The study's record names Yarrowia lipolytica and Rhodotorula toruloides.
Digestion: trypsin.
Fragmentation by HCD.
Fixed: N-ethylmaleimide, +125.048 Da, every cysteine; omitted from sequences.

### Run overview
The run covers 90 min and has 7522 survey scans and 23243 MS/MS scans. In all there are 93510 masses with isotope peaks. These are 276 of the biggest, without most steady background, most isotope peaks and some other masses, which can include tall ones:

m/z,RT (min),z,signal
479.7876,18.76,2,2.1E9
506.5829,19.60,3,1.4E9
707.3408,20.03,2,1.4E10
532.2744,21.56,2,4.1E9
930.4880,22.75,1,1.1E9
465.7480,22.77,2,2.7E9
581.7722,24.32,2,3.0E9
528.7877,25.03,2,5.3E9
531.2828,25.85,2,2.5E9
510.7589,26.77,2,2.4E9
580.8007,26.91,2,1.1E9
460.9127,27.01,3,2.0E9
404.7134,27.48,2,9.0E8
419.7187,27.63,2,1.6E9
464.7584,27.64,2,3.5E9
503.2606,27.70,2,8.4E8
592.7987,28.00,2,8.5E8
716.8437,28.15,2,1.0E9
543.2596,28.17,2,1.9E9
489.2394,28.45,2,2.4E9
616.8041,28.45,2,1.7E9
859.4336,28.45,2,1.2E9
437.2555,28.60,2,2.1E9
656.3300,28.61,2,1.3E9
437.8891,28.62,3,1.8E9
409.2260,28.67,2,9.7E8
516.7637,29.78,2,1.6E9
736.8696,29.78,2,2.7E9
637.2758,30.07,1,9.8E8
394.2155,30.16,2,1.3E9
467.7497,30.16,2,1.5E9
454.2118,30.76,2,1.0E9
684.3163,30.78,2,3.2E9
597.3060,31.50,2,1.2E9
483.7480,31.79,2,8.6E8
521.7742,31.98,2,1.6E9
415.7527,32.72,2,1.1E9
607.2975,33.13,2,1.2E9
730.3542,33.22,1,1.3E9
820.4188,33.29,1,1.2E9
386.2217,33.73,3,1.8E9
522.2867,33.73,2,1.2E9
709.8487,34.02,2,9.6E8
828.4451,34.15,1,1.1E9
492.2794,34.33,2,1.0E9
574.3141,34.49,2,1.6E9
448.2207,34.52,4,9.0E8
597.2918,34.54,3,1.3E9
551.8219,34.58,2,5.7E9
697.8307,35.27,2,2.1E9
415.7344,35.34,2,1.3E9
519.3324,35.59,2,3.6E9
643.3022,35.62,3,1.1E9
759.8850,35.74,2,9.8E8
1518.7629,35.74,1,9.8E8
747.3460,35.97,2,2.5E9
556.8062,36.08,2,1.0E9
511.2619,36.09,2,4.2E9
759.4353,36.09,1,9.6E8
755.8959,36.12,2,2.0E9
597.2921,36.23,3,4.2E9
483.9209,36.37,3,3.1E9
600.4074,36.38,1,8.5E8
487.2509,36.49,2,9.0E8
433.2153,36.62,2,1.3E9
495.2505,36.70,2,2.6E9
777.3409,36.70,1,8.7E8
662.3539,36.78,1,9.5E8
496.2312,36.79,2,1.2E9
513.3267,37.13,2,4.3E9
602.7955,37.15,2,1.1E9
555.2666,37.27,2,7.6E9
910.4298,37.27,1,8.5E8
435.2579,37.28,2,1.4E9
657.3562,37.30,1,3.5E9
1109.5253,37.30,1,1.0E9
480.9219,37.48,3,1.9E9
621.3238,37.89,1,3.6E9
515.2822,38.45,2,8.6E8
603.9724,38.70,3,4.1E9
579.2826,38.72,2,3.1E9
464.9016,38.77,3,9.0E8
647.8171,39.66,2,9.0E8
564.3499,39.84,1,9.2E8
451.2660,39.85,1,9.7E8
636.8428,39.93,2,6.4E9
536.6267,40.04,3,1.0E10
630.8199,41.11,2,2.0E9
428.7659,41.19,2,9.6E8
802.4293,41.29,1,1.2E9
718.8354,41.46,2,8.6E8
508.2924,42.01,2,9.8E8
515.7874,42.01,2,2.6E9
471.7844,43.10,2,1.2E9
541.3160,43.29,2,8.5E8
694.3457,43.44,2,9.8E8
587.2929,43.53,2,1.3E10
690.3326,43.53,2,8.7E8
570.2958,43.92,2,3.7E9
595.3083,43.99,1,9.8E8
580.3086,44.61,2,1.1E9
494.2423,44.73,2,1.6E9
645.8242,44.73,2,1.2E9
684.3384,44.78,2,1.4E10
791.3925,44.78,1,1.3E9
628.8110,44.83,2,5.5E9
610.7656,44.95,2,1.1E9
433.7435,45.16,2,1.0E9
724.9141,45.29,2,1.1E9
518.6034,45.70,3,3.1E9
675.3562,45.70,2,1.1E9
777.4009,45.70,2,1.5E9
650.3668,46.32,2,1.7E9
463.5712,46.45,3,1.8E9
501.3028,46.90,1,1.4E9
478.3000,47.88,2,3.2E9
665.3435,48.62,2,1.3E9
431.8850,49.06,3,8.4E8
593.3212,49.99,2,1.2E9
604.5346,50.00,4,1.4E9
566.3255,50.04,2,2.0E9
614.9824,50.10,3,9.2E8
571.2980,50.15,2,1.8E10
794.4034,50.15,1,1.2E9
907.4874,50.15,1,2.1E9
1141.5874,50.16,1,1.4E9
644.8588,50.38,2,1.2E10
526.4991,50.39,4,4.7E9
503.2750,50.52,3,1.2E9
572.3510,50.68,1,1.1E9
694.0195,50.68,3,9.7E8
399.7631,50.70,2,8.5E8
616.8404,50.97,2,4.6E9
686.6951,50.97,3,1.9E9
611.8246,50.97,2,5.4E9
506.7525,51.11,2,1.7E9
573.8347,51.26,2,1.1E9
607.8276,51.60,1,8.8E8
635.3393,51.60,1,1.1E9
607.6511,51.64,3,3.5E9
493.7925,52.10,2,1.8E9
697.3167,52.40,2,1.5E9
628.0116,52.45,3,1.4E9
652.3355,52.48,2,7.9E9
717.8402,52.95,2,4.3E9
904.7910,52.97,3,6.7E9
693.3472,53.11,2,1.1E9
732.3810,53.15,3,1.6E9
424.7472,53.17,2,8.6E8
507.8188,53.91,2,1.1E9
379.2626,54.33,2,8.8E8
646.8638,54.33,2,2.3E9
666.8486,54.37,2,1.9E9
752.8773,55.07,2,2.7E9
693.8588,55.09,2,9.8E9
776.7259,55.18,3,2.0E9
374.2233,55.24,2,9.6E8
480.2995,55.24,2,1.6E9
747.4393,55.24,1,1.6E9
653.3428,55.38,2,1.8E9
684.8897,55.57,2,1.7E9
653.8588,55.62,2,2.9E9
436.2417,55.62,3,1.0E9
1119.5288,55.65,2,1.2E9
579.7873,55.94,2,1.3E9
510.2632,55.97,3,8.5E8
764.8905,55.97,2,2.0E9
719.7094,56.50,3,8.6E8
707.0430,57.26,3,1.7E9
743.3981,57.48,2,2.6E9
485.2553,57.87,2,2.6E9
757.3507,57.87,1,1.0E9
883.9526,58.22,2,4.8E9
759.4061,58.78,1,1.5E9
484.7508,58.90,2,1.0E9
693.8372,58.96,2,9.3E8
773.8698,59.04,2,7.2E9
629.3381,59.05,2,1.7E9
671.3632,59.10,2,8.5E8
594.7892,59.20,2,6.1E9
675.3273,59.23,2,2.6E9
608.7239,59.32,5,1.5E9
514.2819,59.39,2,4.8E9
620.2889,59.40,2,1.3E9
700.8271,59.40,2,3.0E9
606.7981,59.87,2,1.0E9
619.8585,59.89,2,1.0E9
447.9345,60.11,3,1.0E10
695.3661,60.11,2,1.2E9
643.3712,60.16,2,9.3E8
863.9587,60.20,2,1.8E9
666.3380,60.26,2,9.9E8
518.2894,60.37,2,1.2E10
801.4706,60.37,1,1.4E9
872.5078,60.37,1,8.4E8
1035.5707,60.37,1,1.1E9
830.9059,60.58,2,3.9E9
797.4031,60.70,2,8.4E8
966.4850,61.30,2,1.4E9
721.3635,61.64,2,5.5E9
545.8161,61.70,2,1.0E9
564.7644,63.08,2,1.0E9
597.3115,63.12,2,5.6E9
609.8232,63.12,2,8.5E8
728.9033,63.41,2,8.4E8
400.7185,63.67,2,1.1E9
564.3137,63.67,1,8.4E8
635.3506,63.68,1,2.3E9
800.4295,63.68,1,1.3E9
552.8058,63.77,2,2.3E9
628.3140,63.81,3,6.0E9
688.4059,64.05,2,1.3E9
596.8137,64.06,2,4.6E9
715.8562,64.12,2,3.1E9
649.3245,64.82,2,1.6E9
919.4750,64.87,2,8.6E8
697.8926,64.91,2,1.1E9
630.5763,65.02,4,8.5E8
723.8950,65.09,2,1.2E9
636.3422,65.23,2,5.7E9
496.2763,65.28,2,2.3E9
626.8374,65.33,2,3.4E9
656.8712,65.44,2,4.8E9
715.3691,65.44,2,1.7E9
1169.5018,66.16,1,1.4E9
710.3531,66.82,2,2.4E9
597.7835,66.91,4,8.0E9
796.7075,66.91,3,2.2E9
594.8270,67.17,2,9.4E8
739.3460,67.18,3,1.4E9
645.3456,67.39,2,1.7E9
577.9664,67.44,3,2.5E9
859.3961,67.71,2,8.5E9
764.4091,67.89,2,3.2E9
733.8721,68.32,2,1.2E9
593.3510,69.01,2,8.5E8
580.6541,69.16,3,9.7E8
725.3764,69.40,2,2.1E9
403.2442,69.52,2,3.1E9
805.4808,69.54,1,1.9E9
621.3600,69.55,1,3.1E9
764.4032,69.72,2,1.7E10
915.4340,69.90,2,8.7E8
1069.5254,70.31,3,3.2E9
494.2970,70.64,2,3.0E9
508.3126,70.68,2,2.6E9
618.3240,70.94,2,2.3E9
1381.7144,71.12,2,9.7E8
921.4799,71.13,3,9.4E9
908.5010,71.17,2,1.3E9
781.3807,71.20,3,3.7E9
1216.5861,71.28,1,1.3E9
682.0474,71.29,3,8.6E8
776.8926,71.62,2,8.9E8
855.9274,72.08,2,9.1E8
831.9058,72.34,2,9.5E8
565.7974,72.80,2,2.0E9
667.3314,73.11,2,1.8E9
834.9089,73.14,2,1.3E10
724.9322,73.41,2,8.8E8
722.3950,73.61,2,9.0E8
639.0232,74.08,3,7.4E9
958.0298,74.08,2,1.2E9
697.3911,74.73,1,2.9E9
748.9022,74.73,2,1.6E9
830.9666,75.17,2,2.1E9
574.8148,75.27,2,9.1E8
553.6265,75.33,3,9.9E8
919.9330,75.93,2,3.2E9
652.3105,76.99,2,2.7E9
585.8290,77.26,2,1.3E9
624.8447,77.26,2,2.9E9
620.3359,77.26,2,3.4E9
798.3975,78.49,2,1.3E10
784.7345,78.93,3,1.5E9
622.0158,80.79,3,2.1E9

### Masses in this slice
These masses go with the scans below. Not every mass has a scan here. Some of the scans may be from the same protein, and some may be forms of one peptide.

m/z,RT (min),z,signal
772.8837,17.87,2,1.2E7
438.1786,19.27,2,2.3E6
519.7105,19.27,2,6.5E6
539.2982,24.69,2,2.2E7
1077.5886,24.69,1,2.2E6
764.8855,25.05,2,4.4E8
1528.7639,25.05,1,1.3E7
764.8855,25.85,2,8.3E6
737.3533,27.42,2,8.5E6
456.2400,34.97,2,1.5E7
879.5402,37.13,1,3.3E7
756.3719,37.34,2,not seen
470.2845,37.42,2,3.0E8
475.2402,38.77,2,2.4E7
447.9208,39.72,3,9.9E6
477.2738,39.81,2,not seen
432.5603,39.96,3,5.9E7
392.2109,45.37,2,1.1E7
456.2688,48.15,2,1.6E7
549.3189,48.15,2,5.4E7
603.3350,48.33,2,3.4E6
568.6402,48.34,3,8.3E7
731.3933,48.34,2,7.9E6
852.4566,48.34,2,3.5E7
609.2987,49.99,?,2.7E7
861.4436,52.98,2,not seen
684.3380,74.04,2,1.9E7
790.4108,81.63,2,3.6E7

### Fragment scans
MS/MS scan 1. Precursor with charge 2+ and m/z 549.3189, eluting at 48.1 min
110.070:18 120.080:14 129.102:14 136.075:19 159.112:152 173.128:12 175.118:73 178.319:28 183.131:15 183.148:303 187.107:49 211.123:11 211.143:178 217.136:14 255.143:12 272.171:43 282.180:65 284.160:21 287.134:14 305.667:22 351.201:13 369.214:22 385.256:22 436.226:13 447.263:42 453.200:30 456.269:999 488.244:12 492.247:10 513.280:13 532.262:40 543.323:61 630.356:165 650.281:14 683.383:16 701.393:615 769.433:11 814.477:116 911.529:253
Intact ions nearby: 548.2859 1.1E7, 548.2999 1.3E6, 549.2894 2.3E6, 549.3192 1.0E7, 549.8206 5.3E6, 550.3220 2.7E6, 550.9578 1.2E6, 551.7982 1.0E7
Top hit: SVPIASSALPR
Match confidence: high, 99%
Protein: BY PROTMAP: gi|472588004|gb|EMS25500.1| Cystinosin/ERS1p repeat protein [Rhodosporidium toruloides NP11] gi|647401492|emb|CDR47774.1| RHTO0S15e01728g1_1 [Rhodosporidium toruloides] (FGENESH: predicted gene_7.462, A0A0K3CLY7)
Marked peaks:
- 159.11: a2
- 175.12: y1
- 183.15: internal PI-CO
- 187.11: b2
- 211.14: internal PI
- 255.14: y2-NH3
- 272.17: y2
- 282.18: internal PIA
- 284.16: b3
- 351.20: y7^2+
- 369.21: internal PIAS
- 385.26: y3
- 447.26: y9-H2O^2+
- 456.27: y9^2+
- 543.32: y5
- 630.36: y6
- 683.38: y7-H2O
- 701.39: y7
- 814.48: y8
- 911.53: y9

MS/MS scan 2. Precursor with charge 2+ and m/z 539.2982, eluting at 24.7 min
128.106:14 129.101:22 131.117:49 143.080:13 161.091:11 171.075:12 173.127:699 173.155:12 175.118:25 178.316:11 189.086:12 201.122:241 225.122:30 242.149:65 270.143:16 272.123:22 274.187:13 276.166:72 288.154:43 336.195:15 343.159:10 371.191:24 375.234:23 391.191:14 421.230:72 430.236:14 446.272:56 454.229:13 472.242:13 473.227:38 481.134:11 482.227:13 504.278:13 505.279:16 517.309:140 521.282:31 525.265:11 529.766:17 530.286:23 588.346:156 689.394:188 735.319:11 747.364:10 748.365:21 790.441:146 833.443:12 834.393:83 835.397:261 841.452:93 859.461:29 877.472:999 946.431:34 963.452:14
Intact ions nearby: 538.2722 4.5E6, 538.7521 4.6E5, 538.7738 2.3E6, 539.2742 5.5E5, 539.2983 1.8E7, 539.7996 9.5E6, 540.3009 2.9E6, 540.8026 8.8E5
Top hit: TVSTTAAATVR
Match confidence: high, 99%
Protein: 60S ribosomal protein L37a (FGENESH: predicted gene_2.640, A0A061BBT3)
Marked peaks:
- 143.08: internal AA
- 161.09: internal ST-CO
- 171.08: internal ST-H2O
- 173.13: a2
- 175.12: y1
- 189.09: internal ST
- 201.12: b2
- 270.14: b3-H2O
- 274.19: y2
- 288.15: b3
- 336.20: y7-H2O^2+
- 371.19: b4-H2O
- 375.23: y3
- 430.24: y9-H2O^2+
- 446.27: y4
- 472.24: b5-H2O
- 517.31: y5
- 588.35: y6
- 689.39: y7
- 790.44: y8
- 859.46: y9-H2O
- 877.47: y9

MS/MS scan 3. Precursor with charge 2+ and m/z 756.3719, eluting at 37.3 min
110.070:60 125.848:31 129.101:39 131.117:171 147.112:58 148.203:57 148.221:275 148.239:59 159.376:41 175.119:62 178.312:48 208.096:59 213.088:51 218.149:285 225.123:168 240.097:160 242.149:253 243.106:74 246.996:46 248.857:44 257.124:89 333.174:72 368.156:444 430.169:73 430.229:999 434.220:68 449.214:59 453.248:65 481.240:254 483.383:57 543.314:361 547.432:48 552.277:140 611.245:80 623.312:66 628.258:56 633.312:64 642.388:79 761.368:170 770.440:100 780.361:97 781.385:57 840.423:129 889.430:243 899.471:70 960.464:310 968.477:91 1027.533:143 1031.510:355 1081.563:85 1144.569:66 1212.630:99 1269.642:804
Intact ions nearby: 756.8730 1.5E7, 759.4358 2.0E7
Top hit: (pyro)-QQQLAAQQQAQMR
Match confidence: high, 99%
Protein: cyclin-dependent kinase (FGENESH: predicted gene_8.398, A0A0K3CJ54)
Marked peaks:
- 175.12: y1
- 240.10: b2
- 368.16: b3
- 434.22: y3
- 481.24: b4
- 552.28: b5
- 623.31: b6
- 633.31: y5
- 761.37: y6
- 889.43: y7
- 960.46: y8
- 1031.51: y9

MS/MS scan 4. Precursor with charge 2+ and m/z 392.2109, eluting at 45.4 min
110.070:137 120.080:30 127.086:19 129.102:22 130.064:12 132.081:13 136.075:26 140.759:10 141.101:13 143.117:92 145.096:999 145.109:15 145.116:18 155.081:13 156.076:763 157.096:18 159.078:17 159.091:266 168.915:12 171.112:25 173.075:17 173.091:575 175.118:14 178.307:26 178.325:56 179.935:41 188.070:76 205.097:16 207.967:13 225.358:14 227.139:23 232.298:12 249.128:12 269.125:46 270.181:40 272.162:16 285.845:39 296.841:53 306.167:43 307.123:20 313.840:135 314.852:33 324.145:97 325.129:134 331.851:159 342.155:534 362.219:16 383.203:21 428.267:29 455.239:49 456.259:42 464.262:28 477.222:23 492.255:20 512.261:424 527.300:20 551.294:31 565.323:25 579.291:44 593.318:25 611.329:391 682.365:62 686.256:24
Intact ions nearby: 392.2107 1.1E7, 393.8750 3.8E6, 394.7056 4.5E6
Top hit: TAVGIWH
Match confidence: high, 99%
Protein: 60S ribosomal protein L37a (FGENESH: predicted gene_2.640, A0A061BBT3)
Marked peaks:
- 110.07: Imm-H
- 129.10: internal VG-CO
- 143.12: internal AV-CO
- 145.10: a2
- 155.08: b2-H2O
- 156.08: y1
- 157.10: internal VG
- 159.09: Imm-W
- 171.11: internal AV
- 173.09: b2
- 270.18: internal VGI
- 272.16: b3
- 306.17: y5^2+
- 324.15: y2-H2O
- 342.16: y2
- 383.20: p-H2O^2+
- 455.24: y3
- 456.26: internal VGIW
- 512.26: y4
- 611.33: y5
- 682.37: y6

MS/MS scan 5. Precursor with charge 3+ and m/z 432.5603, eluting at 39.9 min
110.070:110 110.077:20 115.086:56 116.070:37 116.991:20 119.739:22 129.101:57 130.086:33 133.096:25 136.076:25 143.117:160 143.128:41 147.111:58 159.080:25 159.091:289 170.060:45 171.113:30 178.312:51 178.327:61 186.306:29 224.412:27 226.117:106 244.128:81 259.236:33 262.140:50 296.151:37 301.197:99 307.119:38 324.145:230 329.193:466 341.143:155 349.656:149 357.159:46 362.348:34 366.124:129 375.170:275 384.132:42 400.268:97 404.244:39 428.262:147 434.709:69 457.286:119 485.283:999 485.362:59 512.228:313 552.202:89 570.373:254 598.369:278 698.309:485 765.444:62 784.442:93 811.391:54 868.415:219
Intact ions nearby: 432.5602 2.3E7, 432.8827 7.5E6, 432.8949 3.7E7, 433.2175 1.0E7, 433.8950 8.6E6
Top hit: RTAVGIWHCK
Match confidence: high, 99%
Protein: 60S ribosomal protein L37a (FGENESH: predicted gene_2.640, A0A061BBT3)
Marked peaks:
- 110.07: Imm-H
- 129.10: y1-H2O
- 130.09: y1-NH3
- 143.12: internal AV-CO
- 147.11: y1
- 159.09: Imm-W
- 171.11: internal AV
- 296.15: internal WH-CO
- 301.20: a3
- 324.15: internal WH
- 329.19: b3
- 341.14: y4-NH3^2+
- 349.66: y4^2+
- 357.16: y2-H2O
- 366.12: internal HC
- 375.17: y2
- 400.27: a4
- 428.26: b4
- 434.71: y6^2+
- 457.29: a5
- 485.28: b5
- 512.23: y3
- 552.20: internal WHC
- 570.37: a6
- 598.37: b6
- 698.31: y4
- 784.44: b7
- 811.39: y5
- 868.42: y6

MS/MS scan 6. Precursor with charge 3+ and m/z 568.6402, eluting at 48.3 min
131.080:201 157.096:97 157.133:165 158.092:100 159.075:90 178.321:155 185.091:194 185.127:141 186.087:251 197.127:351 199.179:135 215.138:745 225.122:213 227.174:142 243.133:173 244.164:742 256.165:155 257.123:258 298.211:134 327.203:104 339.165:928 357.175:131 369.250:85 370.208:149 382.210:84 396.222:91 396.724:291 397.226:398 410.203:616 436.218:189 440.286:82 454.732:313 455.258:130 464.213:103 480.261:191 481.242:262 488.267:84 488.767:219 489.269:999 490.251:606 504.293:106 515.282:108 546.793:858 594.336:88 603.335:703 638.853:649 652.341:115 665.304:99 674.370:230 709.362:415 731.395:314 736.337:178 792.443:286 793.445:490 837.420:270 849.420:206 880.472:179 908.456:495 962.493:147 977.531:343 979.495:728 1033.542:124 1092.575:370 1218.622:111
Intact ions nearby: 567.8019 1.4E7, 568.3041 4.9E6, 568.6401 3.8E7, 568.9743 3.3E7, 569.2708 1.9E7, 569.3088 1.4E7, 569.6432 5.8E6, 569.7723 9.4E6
Top hit: ELNAAILAAQGHAAEPK
Match confidence: high, 99%
Protein: CTLH domain-containing protein (FGENESH: predicted gene_17.182, A0A0K3CR40)
Marked peaks:
- 157.13: internal AI-CO
- 158.09: internal NA-CO
- 185.13: internal AI
- 186.09: internal NA
- 199.18: internal IL-CO
- 215.14: a2
- 225.12: b2-H2O
- 227.17: internal IL
- 243.13: b2
- 244.16: y2
- 256.17: internal AAI
- 257.12: internal NAA
- 298.21: internal AIL
- 339.17: b3-H2O
- 357.18: b3
- 369.25: internal AAIL
- 370.21: internal LNAA
- 410.20: b4-H2O
- 454.73: y9^2+
- 481.24: b5-H2O
- 490.25: y10^2+
- 515.28: y5
- 546.79: y11^2+
- 603.34: y12^2+
- 638.85: y13^2+
- 652.34: y6
- 674.37: y14^2+
- 709.36: y7
- 731.40: y15^2+
- 837.42: y8
- 908.46: y9
- 977.53: b10-H2O
- 979.50: y10
- 1092.58: y11

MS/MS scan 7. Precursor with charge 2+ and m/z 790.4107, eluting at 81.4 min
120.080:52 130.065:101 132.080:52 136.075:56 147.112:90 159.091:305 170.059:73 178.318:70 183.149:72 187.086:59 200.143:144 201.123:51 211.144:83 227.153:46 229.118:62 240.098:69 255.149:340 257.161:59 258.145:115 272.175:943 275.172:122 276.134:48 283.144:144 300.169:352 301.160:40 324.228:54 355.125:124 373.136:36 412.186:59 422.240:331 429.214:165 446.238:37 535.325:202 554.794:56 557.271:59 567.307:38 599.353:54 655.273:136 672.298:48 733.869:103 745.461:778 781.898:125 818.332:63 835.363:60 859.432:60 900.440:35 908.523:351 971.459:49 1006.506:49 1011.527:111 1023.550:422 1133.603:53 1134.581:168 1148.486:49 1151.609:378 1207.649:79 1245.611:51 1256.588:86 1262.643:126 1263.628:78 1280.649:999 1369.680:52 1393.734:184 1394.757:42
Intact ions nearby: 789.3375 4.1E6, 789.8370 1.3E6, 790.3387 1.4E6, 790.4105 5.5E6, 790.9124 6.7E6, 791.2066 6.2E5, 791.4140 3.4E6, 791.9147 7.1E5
Top hit: WLEQDYPLLFQK
Match confidence: high, 99%
Protein: Alpha-mannosidase (FGENESH: predicted gene_17.6, A0A0K3CRH4)
Marked peaks:
- 120.08: Imm-F
- 136.08: Imm-Y
- 147.11: y1
- 159.09: Imm-W
- 183.15: internal PL-CO
- 211.14: internal PL
- 257.16: y2-H2O
- 258.15: y2-NH3
- 272.18: a2
- 275.17: y2
- 276.13: internal FQ
- 300.17: b2
- 324.23: internal PLL
- 355.13: internal EQD-H2O
- 373.14: internal EQD
- 422.24: y3
- 429.21: b3
- 535.33: y4
- 557.27: b4
- 567.31: y9-H2O^2+
- 599.35: internal PLLFQ
- 655.27: b5-NH3
- 672.30: b5
- 745.46: y6
- 781.90: p-NH3^2+
- 818.33: b6-NH3
- 835.36: b6
- 908.52: y7
- 1023.55: y8
- 1133.60: y9-H2O
- 1134.58: y9-NH3
- 1151.61: y9
- 1262.64: y10-H2O
- 1263.63: y10-NH3
- 1280.65: y10
- 1393.73: y11

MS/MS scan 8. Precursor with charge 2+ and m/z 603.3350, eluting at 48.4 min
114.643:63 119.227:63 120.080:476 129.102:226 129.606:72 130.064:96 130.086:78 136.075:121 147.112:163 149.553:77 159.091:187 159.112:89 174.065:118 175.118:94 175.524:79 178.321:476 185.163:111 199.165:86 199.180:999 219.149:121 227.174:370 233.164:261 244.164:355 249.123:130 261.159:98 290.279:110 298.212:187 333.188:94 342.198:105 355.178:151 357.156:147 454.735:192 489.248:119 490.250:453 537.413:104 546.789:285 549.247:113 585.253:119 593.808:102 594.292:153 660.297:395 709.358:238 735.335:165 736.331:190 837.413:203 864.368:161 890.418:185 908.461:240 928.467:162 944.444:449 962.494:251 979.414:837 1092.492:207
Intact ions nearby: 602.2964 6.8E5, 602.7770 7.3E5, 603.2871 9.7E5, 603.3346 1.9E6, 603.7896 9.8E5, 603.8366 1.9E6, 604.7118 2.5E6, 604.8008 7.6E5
Compared with scan 6, the neutral mass is about 498.24 Da lighter. The two peak together, so the shorter may have broken off the longer in the ion source. Recurring here: scan 6's y2, y7, y8, y9, y9^2+, y10^2+ and y11^2+.
Top hit: ILAAQGHAAEPK
Match confidence: high, 99%
Protein: CTLH domain-containing protein (FGENESH: predicted gene_17.182, A0A0K3CR40)
Marked peaks:
- 129.10: y1-H2O
- 130.09: y1-NH3
- 147.11: y1
- 199.18: a2
- 227.17: b2
- 244.16: y2
- 298.21: b3
- 355.18: y7^2+
- 454.74: y9^2+
- 490.25: y10^2+
- 546.79: y11^2+
- 709.36: y7
- 837.41: y8
- 908.46: y9
- 962.49: b10

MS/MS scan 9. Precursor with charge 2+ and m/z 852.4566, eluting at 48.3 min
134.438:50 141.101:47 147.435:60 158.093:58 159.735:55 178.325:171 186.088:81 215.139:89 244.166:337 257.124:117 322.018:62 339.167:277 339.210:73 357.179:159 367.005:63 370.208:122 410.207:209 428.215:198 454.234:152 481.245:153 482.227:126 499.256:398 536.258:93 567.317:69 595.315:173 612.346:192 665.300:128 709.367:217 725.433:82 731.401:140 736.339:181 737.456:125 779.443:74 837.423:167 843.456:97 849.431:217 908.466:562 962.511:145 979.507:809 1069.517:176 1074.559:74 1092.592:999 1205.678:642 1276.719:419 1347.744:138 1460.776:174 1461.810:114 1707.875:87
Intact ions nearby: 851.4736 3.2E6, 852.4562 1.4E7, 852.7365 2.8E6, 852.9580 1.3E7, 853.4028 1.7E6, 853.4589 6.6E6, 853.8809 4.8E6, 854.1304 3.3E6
The same neutral mass as scan 6, in a different charge state and at about the same time. Shared peaks include scan 6's b3, y2, y7, y8, y9, y10, y11 and y15^2+.
Top hit: ELNAAILAAQGHAAEPK
Match confidence: high, 99%
Protein: CTLH domain-containing protein (FGENESH: predicted gene_17.182, A0A0K3CR40)
Marked peaks:
- 158.09: internal NA-CO
- 186.09: internal NA
- 215.14: a2
- 244.17: y2
- 257.12: internal NAA
- 339.17: b3-H2O
- 357.18: b3
- 410.21: b4-H2O
- 428.22: b4
- 481.25: b5-H2O
- 482.23: b5-NH3
- 499.26: b5
- 595.32: b12^2+
- 612.35: b6
- 709.37: y7
- 725.43: b7
- 731.40: y15^2+
- 779.44: b8-NH3
- 837.42: y8
- 843.46: p-H2O^2+
- 908.47: y9
- 979.51: y10
- 1074.56: y11-H2O
- 1092.59: y11
- 1205.68: y12
- 1276.72: y13
- 1347.74: y14
- 1460.78: b15
- 1461.81: y15

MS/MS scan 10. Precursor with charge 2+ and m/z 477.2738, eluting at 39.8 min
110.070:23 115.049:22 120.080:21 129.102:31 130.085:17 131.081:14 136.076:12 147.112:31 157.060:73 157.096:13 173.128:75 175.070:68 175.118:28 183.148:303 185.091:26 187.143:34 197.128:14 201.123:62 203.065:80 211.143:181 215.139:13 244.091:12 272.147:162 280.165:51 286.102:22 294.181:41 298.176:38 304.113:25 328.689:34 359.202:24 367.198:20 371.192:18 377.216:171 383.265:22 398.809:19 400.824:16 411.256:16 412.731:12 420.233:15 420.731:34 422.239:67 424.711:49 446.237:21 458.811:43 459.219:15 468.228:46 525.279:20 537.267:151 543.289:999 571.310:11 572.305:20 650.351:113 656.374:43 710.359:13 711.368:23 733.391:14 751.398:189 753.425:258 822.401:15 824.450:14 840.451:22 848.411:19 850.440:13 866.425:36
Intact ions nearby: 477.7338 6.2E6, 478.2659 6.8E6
Top hit: LSPLPSPSR
Match confidence: high, 99%
Protein: Calcium-channel protein CCH1 (FGENESH: predicted gene_8.149, A0A0K3CHL1)
Marked peaks:
- 157.10: internal SP-CO
- 173.13: a2
- 175.12: y1
- 183.15: internal PL-CO
- 185.09: internal SP
- 201.12: b2
- 211.14: internal PL
- 272.15: y5^2+
- 280.17: b3-H2O
- 298.18: b3
- 328.69: y6^2+
- 359.20: y3
- 377.22: y7^2+
- 383.27: a4
- 411.26: b4
- 420.73: y8^2+
- 446.24: y4
- 525.28: y5-H2O
- 543.29: y5
- 656.37: y6
- 753.43: y7
- 840.45: y8
Likely interfering peptide: SDTLDGAFK, charge 2, m/z 477.23; its peaks: y1 147.11, b2 203.07, y2 294.18, b3 304.11, y4 422.24, y5 537.27, y6 650.35, y7 751.40, y8 866.43

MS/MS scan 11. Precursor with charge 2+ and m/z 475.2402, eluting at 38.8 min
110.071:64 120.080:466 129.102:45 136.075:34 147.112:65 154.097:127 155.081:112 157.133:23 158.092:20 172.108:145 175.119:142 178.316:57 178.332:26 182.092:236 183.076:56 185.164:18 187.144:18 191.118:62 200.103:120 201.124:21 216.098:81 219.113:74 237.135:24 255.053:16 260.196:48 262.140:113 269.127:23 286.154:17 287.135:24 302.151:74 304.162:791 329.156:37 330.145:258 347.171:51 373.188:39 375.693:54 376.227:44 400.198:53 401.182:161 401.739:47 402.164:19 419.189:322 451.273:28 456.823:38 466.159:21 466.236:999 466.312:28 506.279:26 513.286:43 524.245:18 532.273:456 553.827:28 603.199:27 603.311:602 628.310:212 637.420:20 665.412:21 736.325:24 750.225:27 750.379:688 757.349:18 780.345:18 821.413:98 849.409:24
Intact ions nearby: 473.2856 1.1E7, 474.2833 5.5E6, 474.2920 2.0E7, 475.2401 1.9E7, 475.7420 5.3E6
Top hit: QAFALDER
Match confidence: high, 99%
Protein: FGENESH: predicted gene_1.700 protein (FGENESH: predicted gene_1.700, A0A0K3C5A8)
Marked peaks:
- 120.08: Imm-F
- 158.09: y1-NH3
- 172.11: a2
- 175.12: y1
- 182.09: b2-H2O
- 183.08: b2-NH3
- 191.12: internal AF-CO
- 200.10: b2
- 219.11: internal AF
- 286.15: y2-H2O
- 287.14: y2-NH3
- 304.16: y2
- 330.15: b3-NH3
- 347.17: b3
- 375.69: y6^2+
- 400.20: b4-H2O
- 401.18: b4-NH3
- 402.16: y3-NH3
- 419.19: y3
- 466.24: p-H2O^2+
- 513.29: b5-H2O
- 532.27: y4
- 603.31: y5
- 628.31: b6-H2O
- 750.38: y6
- 757.35: b7-H2O
- 821.41: y7

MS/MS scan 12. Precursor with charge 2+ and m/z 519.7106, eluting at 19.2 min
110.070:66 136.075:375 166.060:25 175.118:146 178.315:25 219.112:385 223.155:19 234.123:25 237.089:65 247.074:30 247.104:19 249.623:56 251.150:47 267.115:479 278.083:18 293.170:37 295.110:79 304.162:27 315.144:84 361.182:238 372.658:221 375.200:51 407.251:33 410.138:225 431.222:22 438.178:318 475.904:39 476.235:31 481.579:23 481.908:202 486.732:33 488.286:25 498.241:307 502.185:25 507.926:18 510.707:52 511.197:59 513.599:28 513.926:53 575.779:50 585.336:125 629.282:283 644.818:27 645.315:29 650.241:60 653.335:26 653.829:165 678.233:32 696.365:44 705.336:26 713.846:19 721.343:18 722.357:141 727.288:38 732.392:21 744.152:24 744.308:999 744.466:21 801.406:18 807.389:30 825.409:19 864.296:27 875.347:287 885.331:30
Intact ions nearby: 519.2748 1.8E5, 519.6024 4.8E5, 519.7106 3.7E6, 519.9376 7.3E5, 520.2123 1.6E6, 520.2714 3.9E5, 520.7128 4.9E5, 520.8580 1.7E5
Top hit: YMDMHGER
Match confidence: high, 99%
Protein: cyclin-dependent kinase (FGENESH: predicted gene_8.398, A0A0K3CJ54)
Marked peaks:
- 110.07: Imm-H
- 136.08: Imm-Y
- 175.12: y1
- 247.07: internal MD
- 249.62: y4^2+
- 267.12: a2
- 295.11: b2
- 304.16: y2
- 315.14: y5^2+
- 361.18: y3
- 372.66: y6^2+
- 410.14: b3
- 438.18: y7^2+
- 498.24: y4
- 510.71: p-H2O^2+
- 511.20: p-NH3^2+
- 629.28: y5
- 650.24: a5
- 678.23: b5
- 727.29: y6-NH3
- 744.31: y6
- 864.30: b7
- 875.35: y7

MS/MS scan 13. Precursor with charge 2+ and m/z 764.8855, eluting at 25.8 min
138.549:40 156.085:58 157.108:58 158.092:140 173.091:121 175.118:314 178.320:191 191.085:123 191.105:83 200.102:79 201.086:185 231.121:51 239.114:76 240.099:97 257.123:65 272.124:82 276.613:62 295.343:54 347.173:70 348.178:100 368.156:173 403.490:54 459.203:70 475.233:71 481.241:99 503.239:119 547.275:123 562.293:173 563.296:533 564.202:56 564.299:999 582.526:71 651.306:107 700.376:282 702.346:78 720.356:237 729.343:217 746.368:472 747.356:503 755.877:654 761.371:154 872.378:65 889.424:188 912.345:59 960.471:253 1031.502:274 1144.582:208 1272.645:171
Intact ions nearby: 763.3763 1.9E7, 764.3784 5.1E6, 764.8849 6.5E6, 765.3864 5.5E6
Against scan 3, the neutral mass is about 17.03 Da heavier. Shared peaks include that scan's y1, y6, y7, y8 and y9. Shifted by that mass: scan 3's b2 to 257.12.
Top hit: QQQLAAQQQAQMR
Match confidence: high, 99%
Protein: cyclin-dependent kinase (FGENESH: predicted gene_8.398, A0A0K3CJ54)
Marked peaks:
- 157.11: y1-H2O
- 158.09: y1-NH3
- 175.12: y1
- 239.11: b2-H2O
- 240.10: b2-NH3
- 257.12: b2
- 368.16: b3-NH3
- 459.20: internal QAQM
- 481.24: b4-NH3
- 755.88: p-H2O^2+
- 761.37: y6
- 889.42: y7
- 960.47: y8
- 1031.50: y9
- 1144.58: y10
- 1272.65: y11

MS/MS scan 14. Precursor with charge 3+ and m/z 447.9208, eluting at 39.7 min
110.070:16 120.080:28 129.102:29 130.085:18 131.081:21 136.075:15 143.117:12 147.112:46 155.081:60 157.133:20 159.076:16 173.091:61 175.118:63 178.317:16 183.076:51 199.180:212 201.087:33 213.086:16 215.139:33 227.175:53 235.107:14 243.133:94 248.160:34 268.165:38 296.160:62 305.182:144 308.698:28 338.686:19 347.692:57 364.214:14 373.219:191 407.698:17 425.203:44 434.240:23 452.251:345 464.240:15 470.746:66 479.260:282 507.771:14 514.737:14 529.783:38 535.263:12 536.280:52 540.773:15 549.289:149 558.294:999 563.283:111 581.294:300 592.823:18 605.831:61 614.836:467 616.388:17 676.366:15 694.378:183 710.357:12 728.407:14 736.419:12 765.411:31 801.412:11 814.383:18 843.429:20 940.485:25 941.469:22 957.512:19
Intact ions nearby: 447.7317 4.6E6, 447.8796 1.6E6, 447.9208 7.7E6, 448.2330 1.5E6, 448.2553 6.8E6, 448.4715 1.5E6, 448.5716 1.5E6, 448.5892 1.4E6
Top hit: ILGTPDEATLRR
Match confidence: high, 99%
Protein: cyclin-dependent kinase (FGENESH: predicted gene_8.398, A0A0K3CJ54)
Marked peaks:
- 131.08: internal GT-CO
- 155.08: internal AT-H2O
- 159.08: internal GT
- 173.09: internal AT
- 175.12: y1
- 183.08: internal EA-H2O
- 199.18: a2
- 201.09: internal EA
- 213.09: internal PD
- 215.14: internal TL
- 227.18: b2
- 308.70: y5^2+
- 364.21: y6-H2O^2+
- 373.22: y6^2+
- 470.75: y8-NH3^2+
- 479.26: y8^2+
- 529.78: y9^2+
- 549.29: y10-H2O^2+
- 558.29: y10^2+
- 605.83: y11-H2O^2+
- 614.84: y11^2+
- 616.39: y5
- 728.41: y6-NH3
- 843.43: y7-NH3
- 940.49: y8-NH3
- 957.51: y8

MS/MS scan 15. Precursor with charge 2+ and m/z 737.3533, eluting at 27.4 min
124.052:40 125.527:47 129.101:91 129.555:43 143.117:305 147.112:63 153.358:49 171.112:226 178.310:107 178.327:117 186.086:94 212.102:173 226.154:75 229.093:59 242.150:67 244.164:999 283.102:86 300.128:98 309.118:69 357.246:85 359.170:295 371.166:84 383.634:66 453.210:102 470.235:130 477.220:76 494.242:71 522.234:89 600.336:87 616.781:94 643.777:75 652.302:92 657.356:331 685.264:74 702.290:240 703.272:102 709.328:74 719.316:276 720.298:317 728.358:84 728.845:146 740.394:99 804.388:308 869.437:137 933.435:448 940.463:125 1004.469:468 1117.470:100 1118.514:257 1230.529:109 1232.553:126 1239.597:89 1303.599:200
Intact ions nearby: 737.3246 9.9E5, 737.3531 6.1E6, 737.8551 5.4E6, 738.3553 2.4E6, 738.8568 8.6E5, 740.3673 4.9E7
Top hit: AVANNAEM(ox)GGGEIPK
Match confidence: high, 99%
Protein: Alpha-mannosidase (FGENESH: predicted gene_17.6, A0A0K3CRH4)
Marked peaks:
- 129.10: y1-H2O
- 143.12: a2
- 147.11: y1
- 171.11: b2
- 186.09: internal AN
- 226.15: y2-H2O
- 229.09: internal NN
- 242.15: b3
- 244.16: y2
- 300.13: internal ANN
- 357.25: y3
- 371.17: internal ANNA
- 453.21: b5-NH3
- 470.24: b5
- 600.34: y6
- 616.78: y12^2+
- 643.78: y13-NH3^2+
- 652.30: y13^2+
- 657.36: y7
- 728.36: p-H2O^2+
- 728.85: p-NH3^2+
- 740.39: y8-CH4SO
- 804.39: y8
- 869.44: y9-CH4SO
- 933.44: y9
- 1004.47: y10
- 1117.47: b12
- 1118.51: y11
- 1230.53: b13
- 1232.55: y12
- 1239.60: y13-CH4SO
- 1303.60: y13

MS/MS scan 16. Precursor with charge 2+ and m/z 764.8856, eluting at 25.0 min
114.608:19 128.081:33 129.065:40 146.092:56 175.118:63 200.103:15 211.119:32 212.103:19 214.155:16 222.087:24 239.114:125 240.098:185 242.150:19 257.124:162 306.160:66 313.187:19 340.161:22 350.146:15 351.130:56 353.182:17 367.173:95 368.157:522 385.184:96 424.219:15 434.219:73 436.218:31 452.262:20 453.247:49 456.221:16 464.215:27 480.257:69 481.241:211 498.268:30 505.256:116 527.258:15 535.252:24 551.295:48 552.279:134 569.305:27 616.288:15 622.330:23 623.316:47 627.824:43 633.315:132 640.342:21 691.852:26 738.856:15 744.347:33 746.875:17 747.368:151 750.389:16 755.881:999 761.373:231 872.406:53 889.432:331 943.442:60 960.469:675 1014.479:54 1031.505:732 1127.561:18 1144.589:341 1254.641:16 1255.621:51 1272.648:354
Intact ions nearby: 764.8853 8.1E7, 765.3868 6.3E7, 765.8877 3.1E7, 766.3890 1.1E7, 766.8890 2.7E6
The same precursor as scan 13. Recurring here: scan 13's b2, y1, y6, y7, y8, y9, y10 and y11.
Top hit: QQQLAAQQQAQMR
Match confidence: high, 99%
Protein: cyclin-dependent kinase (FGENESH: predicted gene_8.398, A0A0K3CJ54)
Marked peaks:
- 175.12: y1
- 200.10: internal AQ
- 214.16: internal QL-CO
- 239.11: b2-H2O
- 240.10: b2-NH3
- 242.15: internal QL
- 257.12: b2
- 306.16: y2
- 313.19: internal QLA
- 367.17: b3-H2O
- 368.16: b3-NH3
- 385.18: b3
- 434.22: y3
- 456.22: internal AQQQ
- 480.26: b4-H2O
- 481.24: b4-NH3
- 498.27: b4
- 505.26: y4
- 551.30: b5-H2O
- 552.28: b5-NH3
- 569.31: b5
- 616.29: y5-NH3
- 622.33: b6-H2O
- 623.32: b6-NH3
- 633.32: y5
- 640.34: b6
- 744.35: y6-NH3
- 750.39: b7-H2O
- 755.88: p-H2O^2+
- 761.37: y6
- 872.41: y7-NH3
- 889.43: y7
- 943.44: y8-NH3
- 960.47: y8
- 1014.48: y9-NH3
- 1031.51: y9
- 1127.56: y10-NH3
- 1144.59: y10
- 1255.62: y11-NH3
- 1272.65: y11

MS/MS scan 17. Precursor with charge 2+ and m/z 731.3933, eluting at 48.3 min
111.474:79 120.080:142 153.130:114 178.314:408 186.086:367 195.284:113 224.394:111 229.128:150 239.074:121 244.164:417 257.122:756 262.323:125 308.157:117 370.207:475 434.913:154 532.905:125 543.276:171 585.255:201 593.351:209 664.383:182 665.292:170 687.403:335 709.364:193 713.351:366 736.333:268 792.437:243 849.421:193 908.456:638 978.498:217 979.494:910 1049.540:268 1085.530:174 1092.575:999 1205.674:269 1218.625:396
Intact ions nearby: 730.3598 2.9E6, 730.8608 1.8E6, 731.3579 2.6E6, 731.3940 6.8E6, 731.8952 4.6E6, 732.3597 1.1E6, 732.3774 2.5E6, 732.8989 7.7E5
Relative to scan 9, the neutral mass is about 242.13 Da lighter. The two peak together, so the shorter may have broken off the longer in the ion source. Recurring here: scan 9's y2, y7, y9, y10, y11 and y12. Moved by the same mass: that scan's b4 to 186.09 (b2 here), b5 to 257.12 (b3 here), b15 to 1218.63 (b13 here).
Top hit: NAAILAAQGHAAEPK
Match confidence: high, 99%
Protein: CTLH domain-containing protein (FGENESH: predicted gene_17.182, A0A0K3CR40)
Marked peaks:
- 186.09: b2
- 229.13: a3
- 244.16: y2
- 257.12: b3
- 370.21: b4
- 709.36: y7
- 792.44: b9-H2O
- 908.46: y9
- 979.49: y10
- 1092.58: y11
- 1205.67: y12
- 1218.63: b13

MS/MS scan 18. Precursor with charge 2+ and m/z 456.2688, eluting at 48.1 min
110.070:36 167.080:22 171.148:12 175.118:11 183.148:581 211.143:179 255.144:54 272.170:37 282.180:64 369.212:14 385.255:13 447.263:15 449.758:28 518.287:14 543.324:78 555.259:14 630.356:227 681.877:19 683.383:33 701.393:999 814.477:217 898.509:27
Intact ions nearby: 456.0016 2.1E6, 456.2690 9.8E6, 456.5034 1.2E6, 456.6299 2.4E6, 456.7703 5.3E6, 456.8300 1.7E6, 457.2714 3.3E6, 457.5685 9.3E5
Compared with scan 1, this peptide measures about 186.10 Da lighter. The two peak together, so the shorter may have broken off the longer in the ion source. Recurring here: scan 1's y1, y2, y3, y5, y6, y7 and y8.
Top hit: PIASSALPR
Match confidence: high, 99%
Protein: BY PROTMAP: gi|472588004|gb|EMS25500.1| Cystinosin/ERS1p repeat protein [Rhodosporidium toruloides NP11] gi|647401492|emb|CDR47774.1| RHTO0S15e01728g1_1 [Rhodosporidium toruloides] (FGENESH: predicted gene_7.462, A0A0K3CLY7)
Marked peaks:
- 175.12: y1
- 183.15: a2
- 211.14: b2
- 255.14: y2-NH3
- 272.17: y2
- 282.18: b3
- 369.21: b4
- 385.26: y3
- 447.26: p-H2O^2+
- 543.32: y5
- 630.36: y6
- 683.38: y7-H2O
- 701.39: y7
- 814.48: y8

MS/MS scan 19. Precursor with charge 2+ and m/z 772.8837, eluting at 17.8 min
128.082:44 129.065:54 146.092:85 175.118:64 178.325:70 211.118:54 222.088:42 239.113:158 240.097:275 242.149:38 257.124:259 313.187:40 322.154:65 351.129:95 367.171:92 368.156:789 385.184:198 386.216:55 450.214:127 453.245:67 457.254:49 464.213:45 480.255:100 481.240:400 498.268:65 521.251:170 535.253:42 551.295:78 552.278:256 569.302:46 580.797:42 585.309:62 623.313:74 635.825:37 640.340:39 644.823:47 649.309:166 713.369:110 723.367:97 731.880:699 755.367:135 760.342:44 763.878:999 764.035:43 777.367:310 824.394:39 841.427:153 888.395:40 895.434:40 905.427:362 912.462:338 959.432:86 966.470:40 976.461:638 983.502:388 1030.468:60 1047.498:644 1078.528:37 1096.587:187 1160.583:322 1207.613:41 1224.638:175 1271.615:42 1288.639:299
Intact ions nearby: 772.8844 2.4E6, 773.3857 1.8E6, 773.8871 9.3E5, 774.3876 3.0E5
Relative to scan 16, this peptide measures about 16.00 Da heavier. The peaks in common include that scan's b2, b3, b4, b5, b6 and y1. Shifted by that mass: scan 16's y2 to 322.15, y3 to 450.21, y4 to 521.25, y5 to 649.31, y6 to 777.37.
Top hit: QQQLAAQQQAQM(ox)R
Match confidence: high, 99%
Protein: cyclin-dependent kinase (FGENESH: predicted gene_8.398, A0A0K3CJ54)
Marked peaks:
- 175.12: y1
- 239.11: b2-H2O
- 240.10: b2-NH3
- 242.15: internal QL
- 257.12: b2
- 313.19: internal QLA
- 322.15: y2
- 367.17: b3-H2O
- 368.16: b3-NH3
- 385.18: b3
- 386.22: y3-CH4SO
- 450.21: y3
- 457.25: y4-CH4SO
- 480.26: b4-H2O
- 481.24: b4-NH3
- 498.27: b4
- 521.25: y4
- 551.30: b5-H2O
- 552.28: b5-NH3
- 569.30: b5
- 580.80: y10^2+
- 585.31: y5-CH4SO
- 623.31: b6-NH3
- 640.34: b6
- 644.82: y11^2+
- 649.31: y5
- 713.37: y6-CH4SO
- 760.34: y6-NH3
- 763.88: p-H2O^2+
- 777.37: y6
- 841.43: y7-CH4SO
- 888.40: y7-NH3
- 905.43: y7
- 912.46: y8-CH4SO
- 959.43: y8-NH3
- 976.46: y8
- 983.50: y9-CH4SO
- 1030.47: y9-NH3
- 1047.50: y9
- 1078.53: b10-NH3
- 1096.59: y10-CH4SO
- 1160.58: y10
- 1224.64: y11-CH4SO
- 1271.62: y11-NH3
- 1288.64: y11

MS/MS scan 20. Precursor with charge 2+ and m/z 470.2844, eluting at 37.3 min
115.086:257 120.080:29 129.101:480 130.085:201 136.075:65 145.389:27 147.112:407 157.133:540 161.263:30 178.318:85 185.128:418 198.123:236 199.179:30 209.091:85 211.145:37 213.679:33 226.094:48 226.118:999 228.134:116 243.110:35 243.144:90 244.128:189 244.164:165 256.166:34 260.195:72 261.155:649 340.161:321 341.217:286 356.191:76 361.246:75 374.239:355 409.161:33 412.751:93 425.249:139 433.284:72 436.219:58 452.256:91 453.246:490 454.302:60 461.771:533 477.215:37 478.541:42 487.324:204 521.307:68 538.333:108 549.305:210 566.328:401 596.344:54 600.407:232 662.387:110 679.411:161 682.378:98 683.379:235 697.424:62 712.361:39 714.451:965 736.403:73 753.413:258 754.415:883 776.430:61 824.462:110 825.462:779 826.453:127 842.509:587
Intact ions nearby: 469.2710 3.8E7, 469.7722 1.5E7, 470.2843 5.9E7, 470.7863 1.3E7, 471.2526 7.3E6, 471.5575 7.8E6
Top hit: PQNLLINK
Match confidence: high, 99%
Protein: cyclin-dependent kinase (FGENESH: predicted gene_8.398, A0A0K3CJ54)
Marked peaks:
- 129.10: y1-H2O
- 130.09: y1-NH3
- 147.11: y1
- 198.12: a2
- 209.09: b2-NH3
- 226.12: b2
- 228.13: internal NL
- 243.11: internal QN
- 243.14: y2-H2O
- 244.13: y2-NH3
- 244.16: y4^2+
- 261.16: y2
- 340.16: b3
- 341.22: internal NLL
- 356.19: internal QNL
- 374.24: y3
- 425.25: a4
- 436.22: b4-NH3
- 453.25: b4
- 454.30: internal NLLI
- 461.77: p-NH3^2+
- 487.32: y4
- 538.33: a5
- 549.31: b5-NH3
- 566.33: b5
- 600.41: y5
- 662.39: b6-NH3
- 679.41: b6
- 697.42: y6-NH3
- 714.45: y6
- 776.43: b7-NH3
- 842.51: y7

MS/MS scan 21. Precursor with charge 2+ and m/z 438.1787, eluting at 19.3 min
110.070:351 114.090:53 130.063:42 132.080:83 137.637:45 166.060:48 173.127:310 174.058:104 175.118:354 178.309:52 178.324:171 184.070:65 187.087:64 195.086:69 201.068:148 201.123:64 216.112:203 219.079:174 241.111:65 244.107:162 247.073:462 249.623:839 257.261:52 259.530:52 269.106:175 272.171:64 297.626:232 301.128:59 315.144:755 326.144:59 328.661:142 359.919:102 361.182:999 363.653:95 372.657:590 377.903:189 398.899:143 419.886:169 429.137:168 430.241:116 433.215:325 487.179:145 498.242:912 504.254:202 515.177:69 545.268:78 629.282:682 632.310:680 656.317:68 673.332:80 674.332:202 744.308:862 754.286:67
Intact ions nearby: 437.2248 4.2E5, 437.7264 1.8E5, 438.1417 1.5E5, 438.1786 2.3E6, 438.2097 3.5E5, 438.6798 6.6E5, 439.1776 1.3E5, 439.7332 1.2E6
Against scan 12, the neutral mass is about 163.06 Da lighter. The two peak together, so the shorter may have broken off the longer in the ion source. Recurring here: that scan's y1, y3, y4, y4^2+, y5, y5^2+, y6 and y6^2+. Moved by the same mass: that scan's b3 to 247.07 (b2 here), b5 to 515.18 (b4 here).
Top hit: MDMHGER
Match confidence: high, 98%
Protein: cyclin-dependent kinase (FGENESH: predicted gene_8.398, A0A0K3CJ54)
Marked peaks:
- 110.07: Imm-H
- 175.12: y1
- 195.09: internal HG
- 219.08: a2
- 241.11: y4-NH3^2+
- 247.07: b2
- 249.62: y4^2+
- 269.11: internal MH
- 315.14: y5^2+
- 361.18: y3
- 363.65: y6-H2O^2+
- 372.66: y6^2+
- 487.18: a4
- 498.24: y4
- 515.18: b4
- 629.28: y5
- 744.31: y6

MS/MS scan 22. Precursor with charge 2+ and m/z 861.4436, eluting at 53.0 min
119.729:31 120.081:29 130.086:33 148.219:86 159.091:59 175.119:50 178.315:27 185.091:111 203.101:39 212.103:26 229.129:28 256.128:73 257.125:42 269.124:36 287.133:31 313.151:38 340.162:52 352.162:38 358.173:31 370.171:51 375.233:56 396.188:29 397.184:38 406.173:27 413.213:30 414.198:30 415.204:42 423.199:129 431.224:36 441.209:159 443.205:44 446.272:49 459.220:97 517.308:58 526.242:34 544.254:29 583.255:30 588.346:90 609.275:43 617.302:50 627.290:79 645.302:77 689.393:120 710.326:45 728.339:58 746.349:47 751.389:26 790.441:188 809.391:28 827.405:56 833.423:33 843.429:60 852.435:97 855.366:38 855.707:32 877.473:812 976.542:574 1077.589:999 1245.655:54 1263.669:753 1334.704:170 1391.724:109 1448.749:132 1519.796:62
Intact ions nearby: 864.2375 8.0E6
Relative to scan 2, the neutral mass is about 644.29 Da heavier. Recurring here: that scan's y1, y3, y4, y5, y6, y7, y8 and y9.
Top hit: TTAGGAWTVSTTAAATVR
Match confidence: high, 99%
Protein: 60S ribosomal protein L37a (FGENESH: predicted gene_2.640, A0A061BBT3)
Marked peaks:
- 159.09: Imm-W
- 175.12: y1
- 185.09: b2-H2O
- 203.10: b2
- 256.13: b3-H2O
- 257.13: internal AGGA
- 287.13: internal TAGG
- 313.15: b4-H2O
- 370.17: b5-H2O
- 375.23: y3
- 431.22: a6
- 441.21: b6-H2O
- 446.27: y4
- 459.22: b6
- 517.31: y5
- 588.35: y6
- 617.30: a7
- 627.29: b7-H2O
- 645.30: b7
- 689.39: y7
- 728.34: b8-H2O
- 746.35: b8
- 751.39: y16-H2O^2+
- 790.44: y8
- 827.41: b9-H2O
- 852.44: p-H2O^2+
- 877.47: y9
- 976.54: y10
- 1077.59: y11
- 1245.66: y12-H2O
- 1263.67: y12
- 1334.70: y13
- 1391.72: y14
- 1448.75: y15
- 1519.80: y16

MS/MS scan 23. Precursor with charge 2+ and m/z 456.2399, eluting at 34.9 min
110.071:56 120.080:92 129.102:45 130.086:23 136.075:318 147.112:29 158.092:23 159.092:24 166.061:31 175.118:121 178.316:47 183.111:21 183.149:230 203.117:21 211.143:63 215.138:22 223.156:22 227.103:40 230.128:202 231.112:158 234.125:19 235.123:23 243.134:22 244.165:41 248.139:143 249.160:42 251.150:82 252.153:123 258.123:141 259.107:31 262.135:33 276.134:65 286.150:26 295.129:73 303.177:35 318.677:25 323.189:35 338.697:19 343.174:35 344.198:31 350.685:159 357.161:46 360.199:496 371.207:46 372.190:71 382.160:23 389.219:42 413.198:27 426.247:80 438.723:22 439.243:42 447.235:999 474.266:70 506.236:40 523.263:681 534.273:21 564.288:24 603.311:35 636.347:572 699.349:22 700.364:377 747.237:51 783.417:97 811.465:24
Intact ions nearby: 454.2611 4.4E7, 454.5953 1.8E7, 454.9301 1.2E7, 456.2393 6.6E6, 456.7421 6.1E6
Top hit: QFLYGQR
Match confidence: high, 99%
Protein: Alpha-mannosidase (FGENESH: predicted gene_17.6, A0A0K3CRH4)
Marked peaks:
- 120.08: Imm-F
- 136.08: Imm-Y
- 158.09: y1-NH3
- 175.12: y1
- 248.14: a2
- 258.12: b2-H2O
- 259.11: b2-NH3
- 262.14: y4^2+
- 276.13: b2
- 286.15: y2-NH3
- 303.18: y2
- 318.68: y5^2+
- 343.17: y3-NH3
- 360.20: y3
- 371.21: b3-H2O
- 372.19: b3-NH3
- 389.22: b3
- 447.24: p-H2O^2+
- 506.24: y4-NH3
- 523.26: y4
- 534.27: b4-H2O
- 636.35: y5
- 783.42: y6

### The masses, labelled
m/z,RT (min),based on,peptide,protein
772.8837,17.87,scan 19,QQQLAAQQQAQM(ox)R,cyclin-dependent kinase (A0A0K3CJ54)
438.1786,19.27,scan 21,MDMHGER,cyclin-dependent kinase (A0A0K3CJ54)
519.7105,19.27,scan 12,YMDMHGER,cyclin-dependent kinase (A0A0K3CJ54)
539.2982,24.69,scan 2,TVSTTAAATVR,60S ribosomal protein L37a (A0A061BBT3)
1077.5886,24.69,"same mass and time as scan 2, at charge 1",TVSTTAAATVR,60S ribosomal protein L37a (A0A061BBT3)
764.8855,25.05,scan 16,QQQLAAQQQAQMR,cyclin-dependent kinase (A0A0K3CJ54)
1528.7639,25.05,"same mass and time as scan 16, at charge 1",QQQLAAQQQAQMR,cyclin-dependent kinase (A0A0K3CJ54)
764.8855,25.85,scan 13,QQQLAAQQQAQMR,cyclin-dependent kinase (A0A0K3CJ54)
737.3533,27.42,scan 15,AVANNAEM(ox)GGGEIPK,Alpha-mannosidase (A0A0K3CRH4)
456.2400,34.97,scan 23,QFLYGQR,Alpha-mannosidase (A0A0K3CRH4)
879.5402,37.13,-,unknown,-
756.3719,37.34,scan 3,(pyro)-QQQLAAQQQAQMR,cyclin-dependent kinase (A0A0K3CJ54)
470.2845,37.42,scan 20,PQNLLINK,cyclin-dependent kinase (A0A0K3CJ54)
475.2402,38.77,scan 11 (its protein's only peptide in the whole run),QAFALDER,FGENESH: predicted gene_1.700 protein (A0A0K3C5A8) (rests on one peptide)
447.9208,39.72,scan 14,ILGTPDEATLRR,cyclin-dependent kinase (A0A0K3CJ54)
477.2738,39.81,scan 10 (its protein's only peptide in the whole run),LSPLPSPSR,Calcium-channel protein CCH1 (A0A0K3CHL1) (rests on one peptide)
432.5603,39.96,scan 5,RTAVGIWHCK,60S ribosomal protein L37a (A0A061BBT3)
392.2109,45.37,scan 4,TAVGIWH,60S ribosomal protein L37a (A0A061BBT3)
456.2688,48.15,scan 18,PIASSALPR,BY PROTMAP: gi|472588004|gb|EMS25500.1| Cystinosin/ERS1p repeat protein [Rhodosporidium toruloides NP11] gi|647401492|emb|CDR47774.1| RHTO0S15e01728g1_1 [Rhodosporidium toruloides] (A0A0K3CLY7)
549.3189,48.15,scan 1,SVPIASSALPR,BY PROTMAP: gi|472588004|gb|EMS25500.1| Cystinosin/ERS1p repeat protein [Rhodosporidium toruloides NP11] gi|647401492|emb|CDR47774.1| RHTO0S15e01728g1_1 [Rhodosporidium toruloides] (A0A0K3CLY7)
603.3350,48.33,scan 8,ILAAQGHAAEPK,CTLH domain-containing protein (A0A0K3CR40)
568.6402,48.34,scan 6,ELNAAILAAQGHAAEPK,CTLH domain-containing protein (A0A0K3CR40)
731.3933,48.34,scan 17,NAAILAAQGHAAEPK,CTLH domain-containing protein (A0A0K3CR40)
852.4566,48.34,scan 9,ELNAAILAAQGHAAEPK,CTLH domain-containing protein (A0A0K3CR40)
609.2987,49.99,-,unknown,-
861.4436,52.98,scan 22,TTAGGAWTVSTTAAATVR,60S ribosomal protein L37a (A0A061BBT3)
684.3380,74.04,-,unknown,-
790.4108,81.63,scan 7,WLEQDYPLLFQK,Alpha-mannosidase (A0A0K3CRH4)

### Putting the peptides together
- Scans 1 and 18: 2 peptides of BY PROTMAP: gi|472588004|gb|EMS25500.1| Cystinosin/ERS1p repeat protein [Rhodosporidium toruloides NP11] gi|647401492|emb|CDR47774.1| RHTO0S15e01728g1_1 [Rhodosporidium toruloides] (FGENESH: predicted gene_7.462, A0A0K3CLY7). These scans cover residues 140-150 of its 402 residues.
- Scans 2, 4, 5 and 22: 4 peptides of 60S ribosomal protein L37a (FGENESH: predicted gene_2.640, A0A061BBT3). These scans cover residues 49-58 and 63-80 of its 92 residues.
- Scans 3, 12, 13, 14, 16, 19, 20 and 21: 5 peptides of cyclin-dependent kinase (FGENESH: predicted gene_8.398, A0A0K3CJ54). These scans cover residues 88-95, 129-136, 217-228 and 306-318 of its 328 residues.
- Scans 6, 8, 9 and 17: 3 peptides of CTLH domain-containing protein (FGENESH: predicted gene_17.182, A0A0K3CR40). These scans cover residues 232-248 of its 312 residues.
- Scans 7, 15 and 23: 3 peptides of Alpha-mannosidase (FGENESH: predicted gene_17.6, A0A0K3CRH4). These scans cover residues 342-353, 386-392 and 518-532 of its 1145 residues.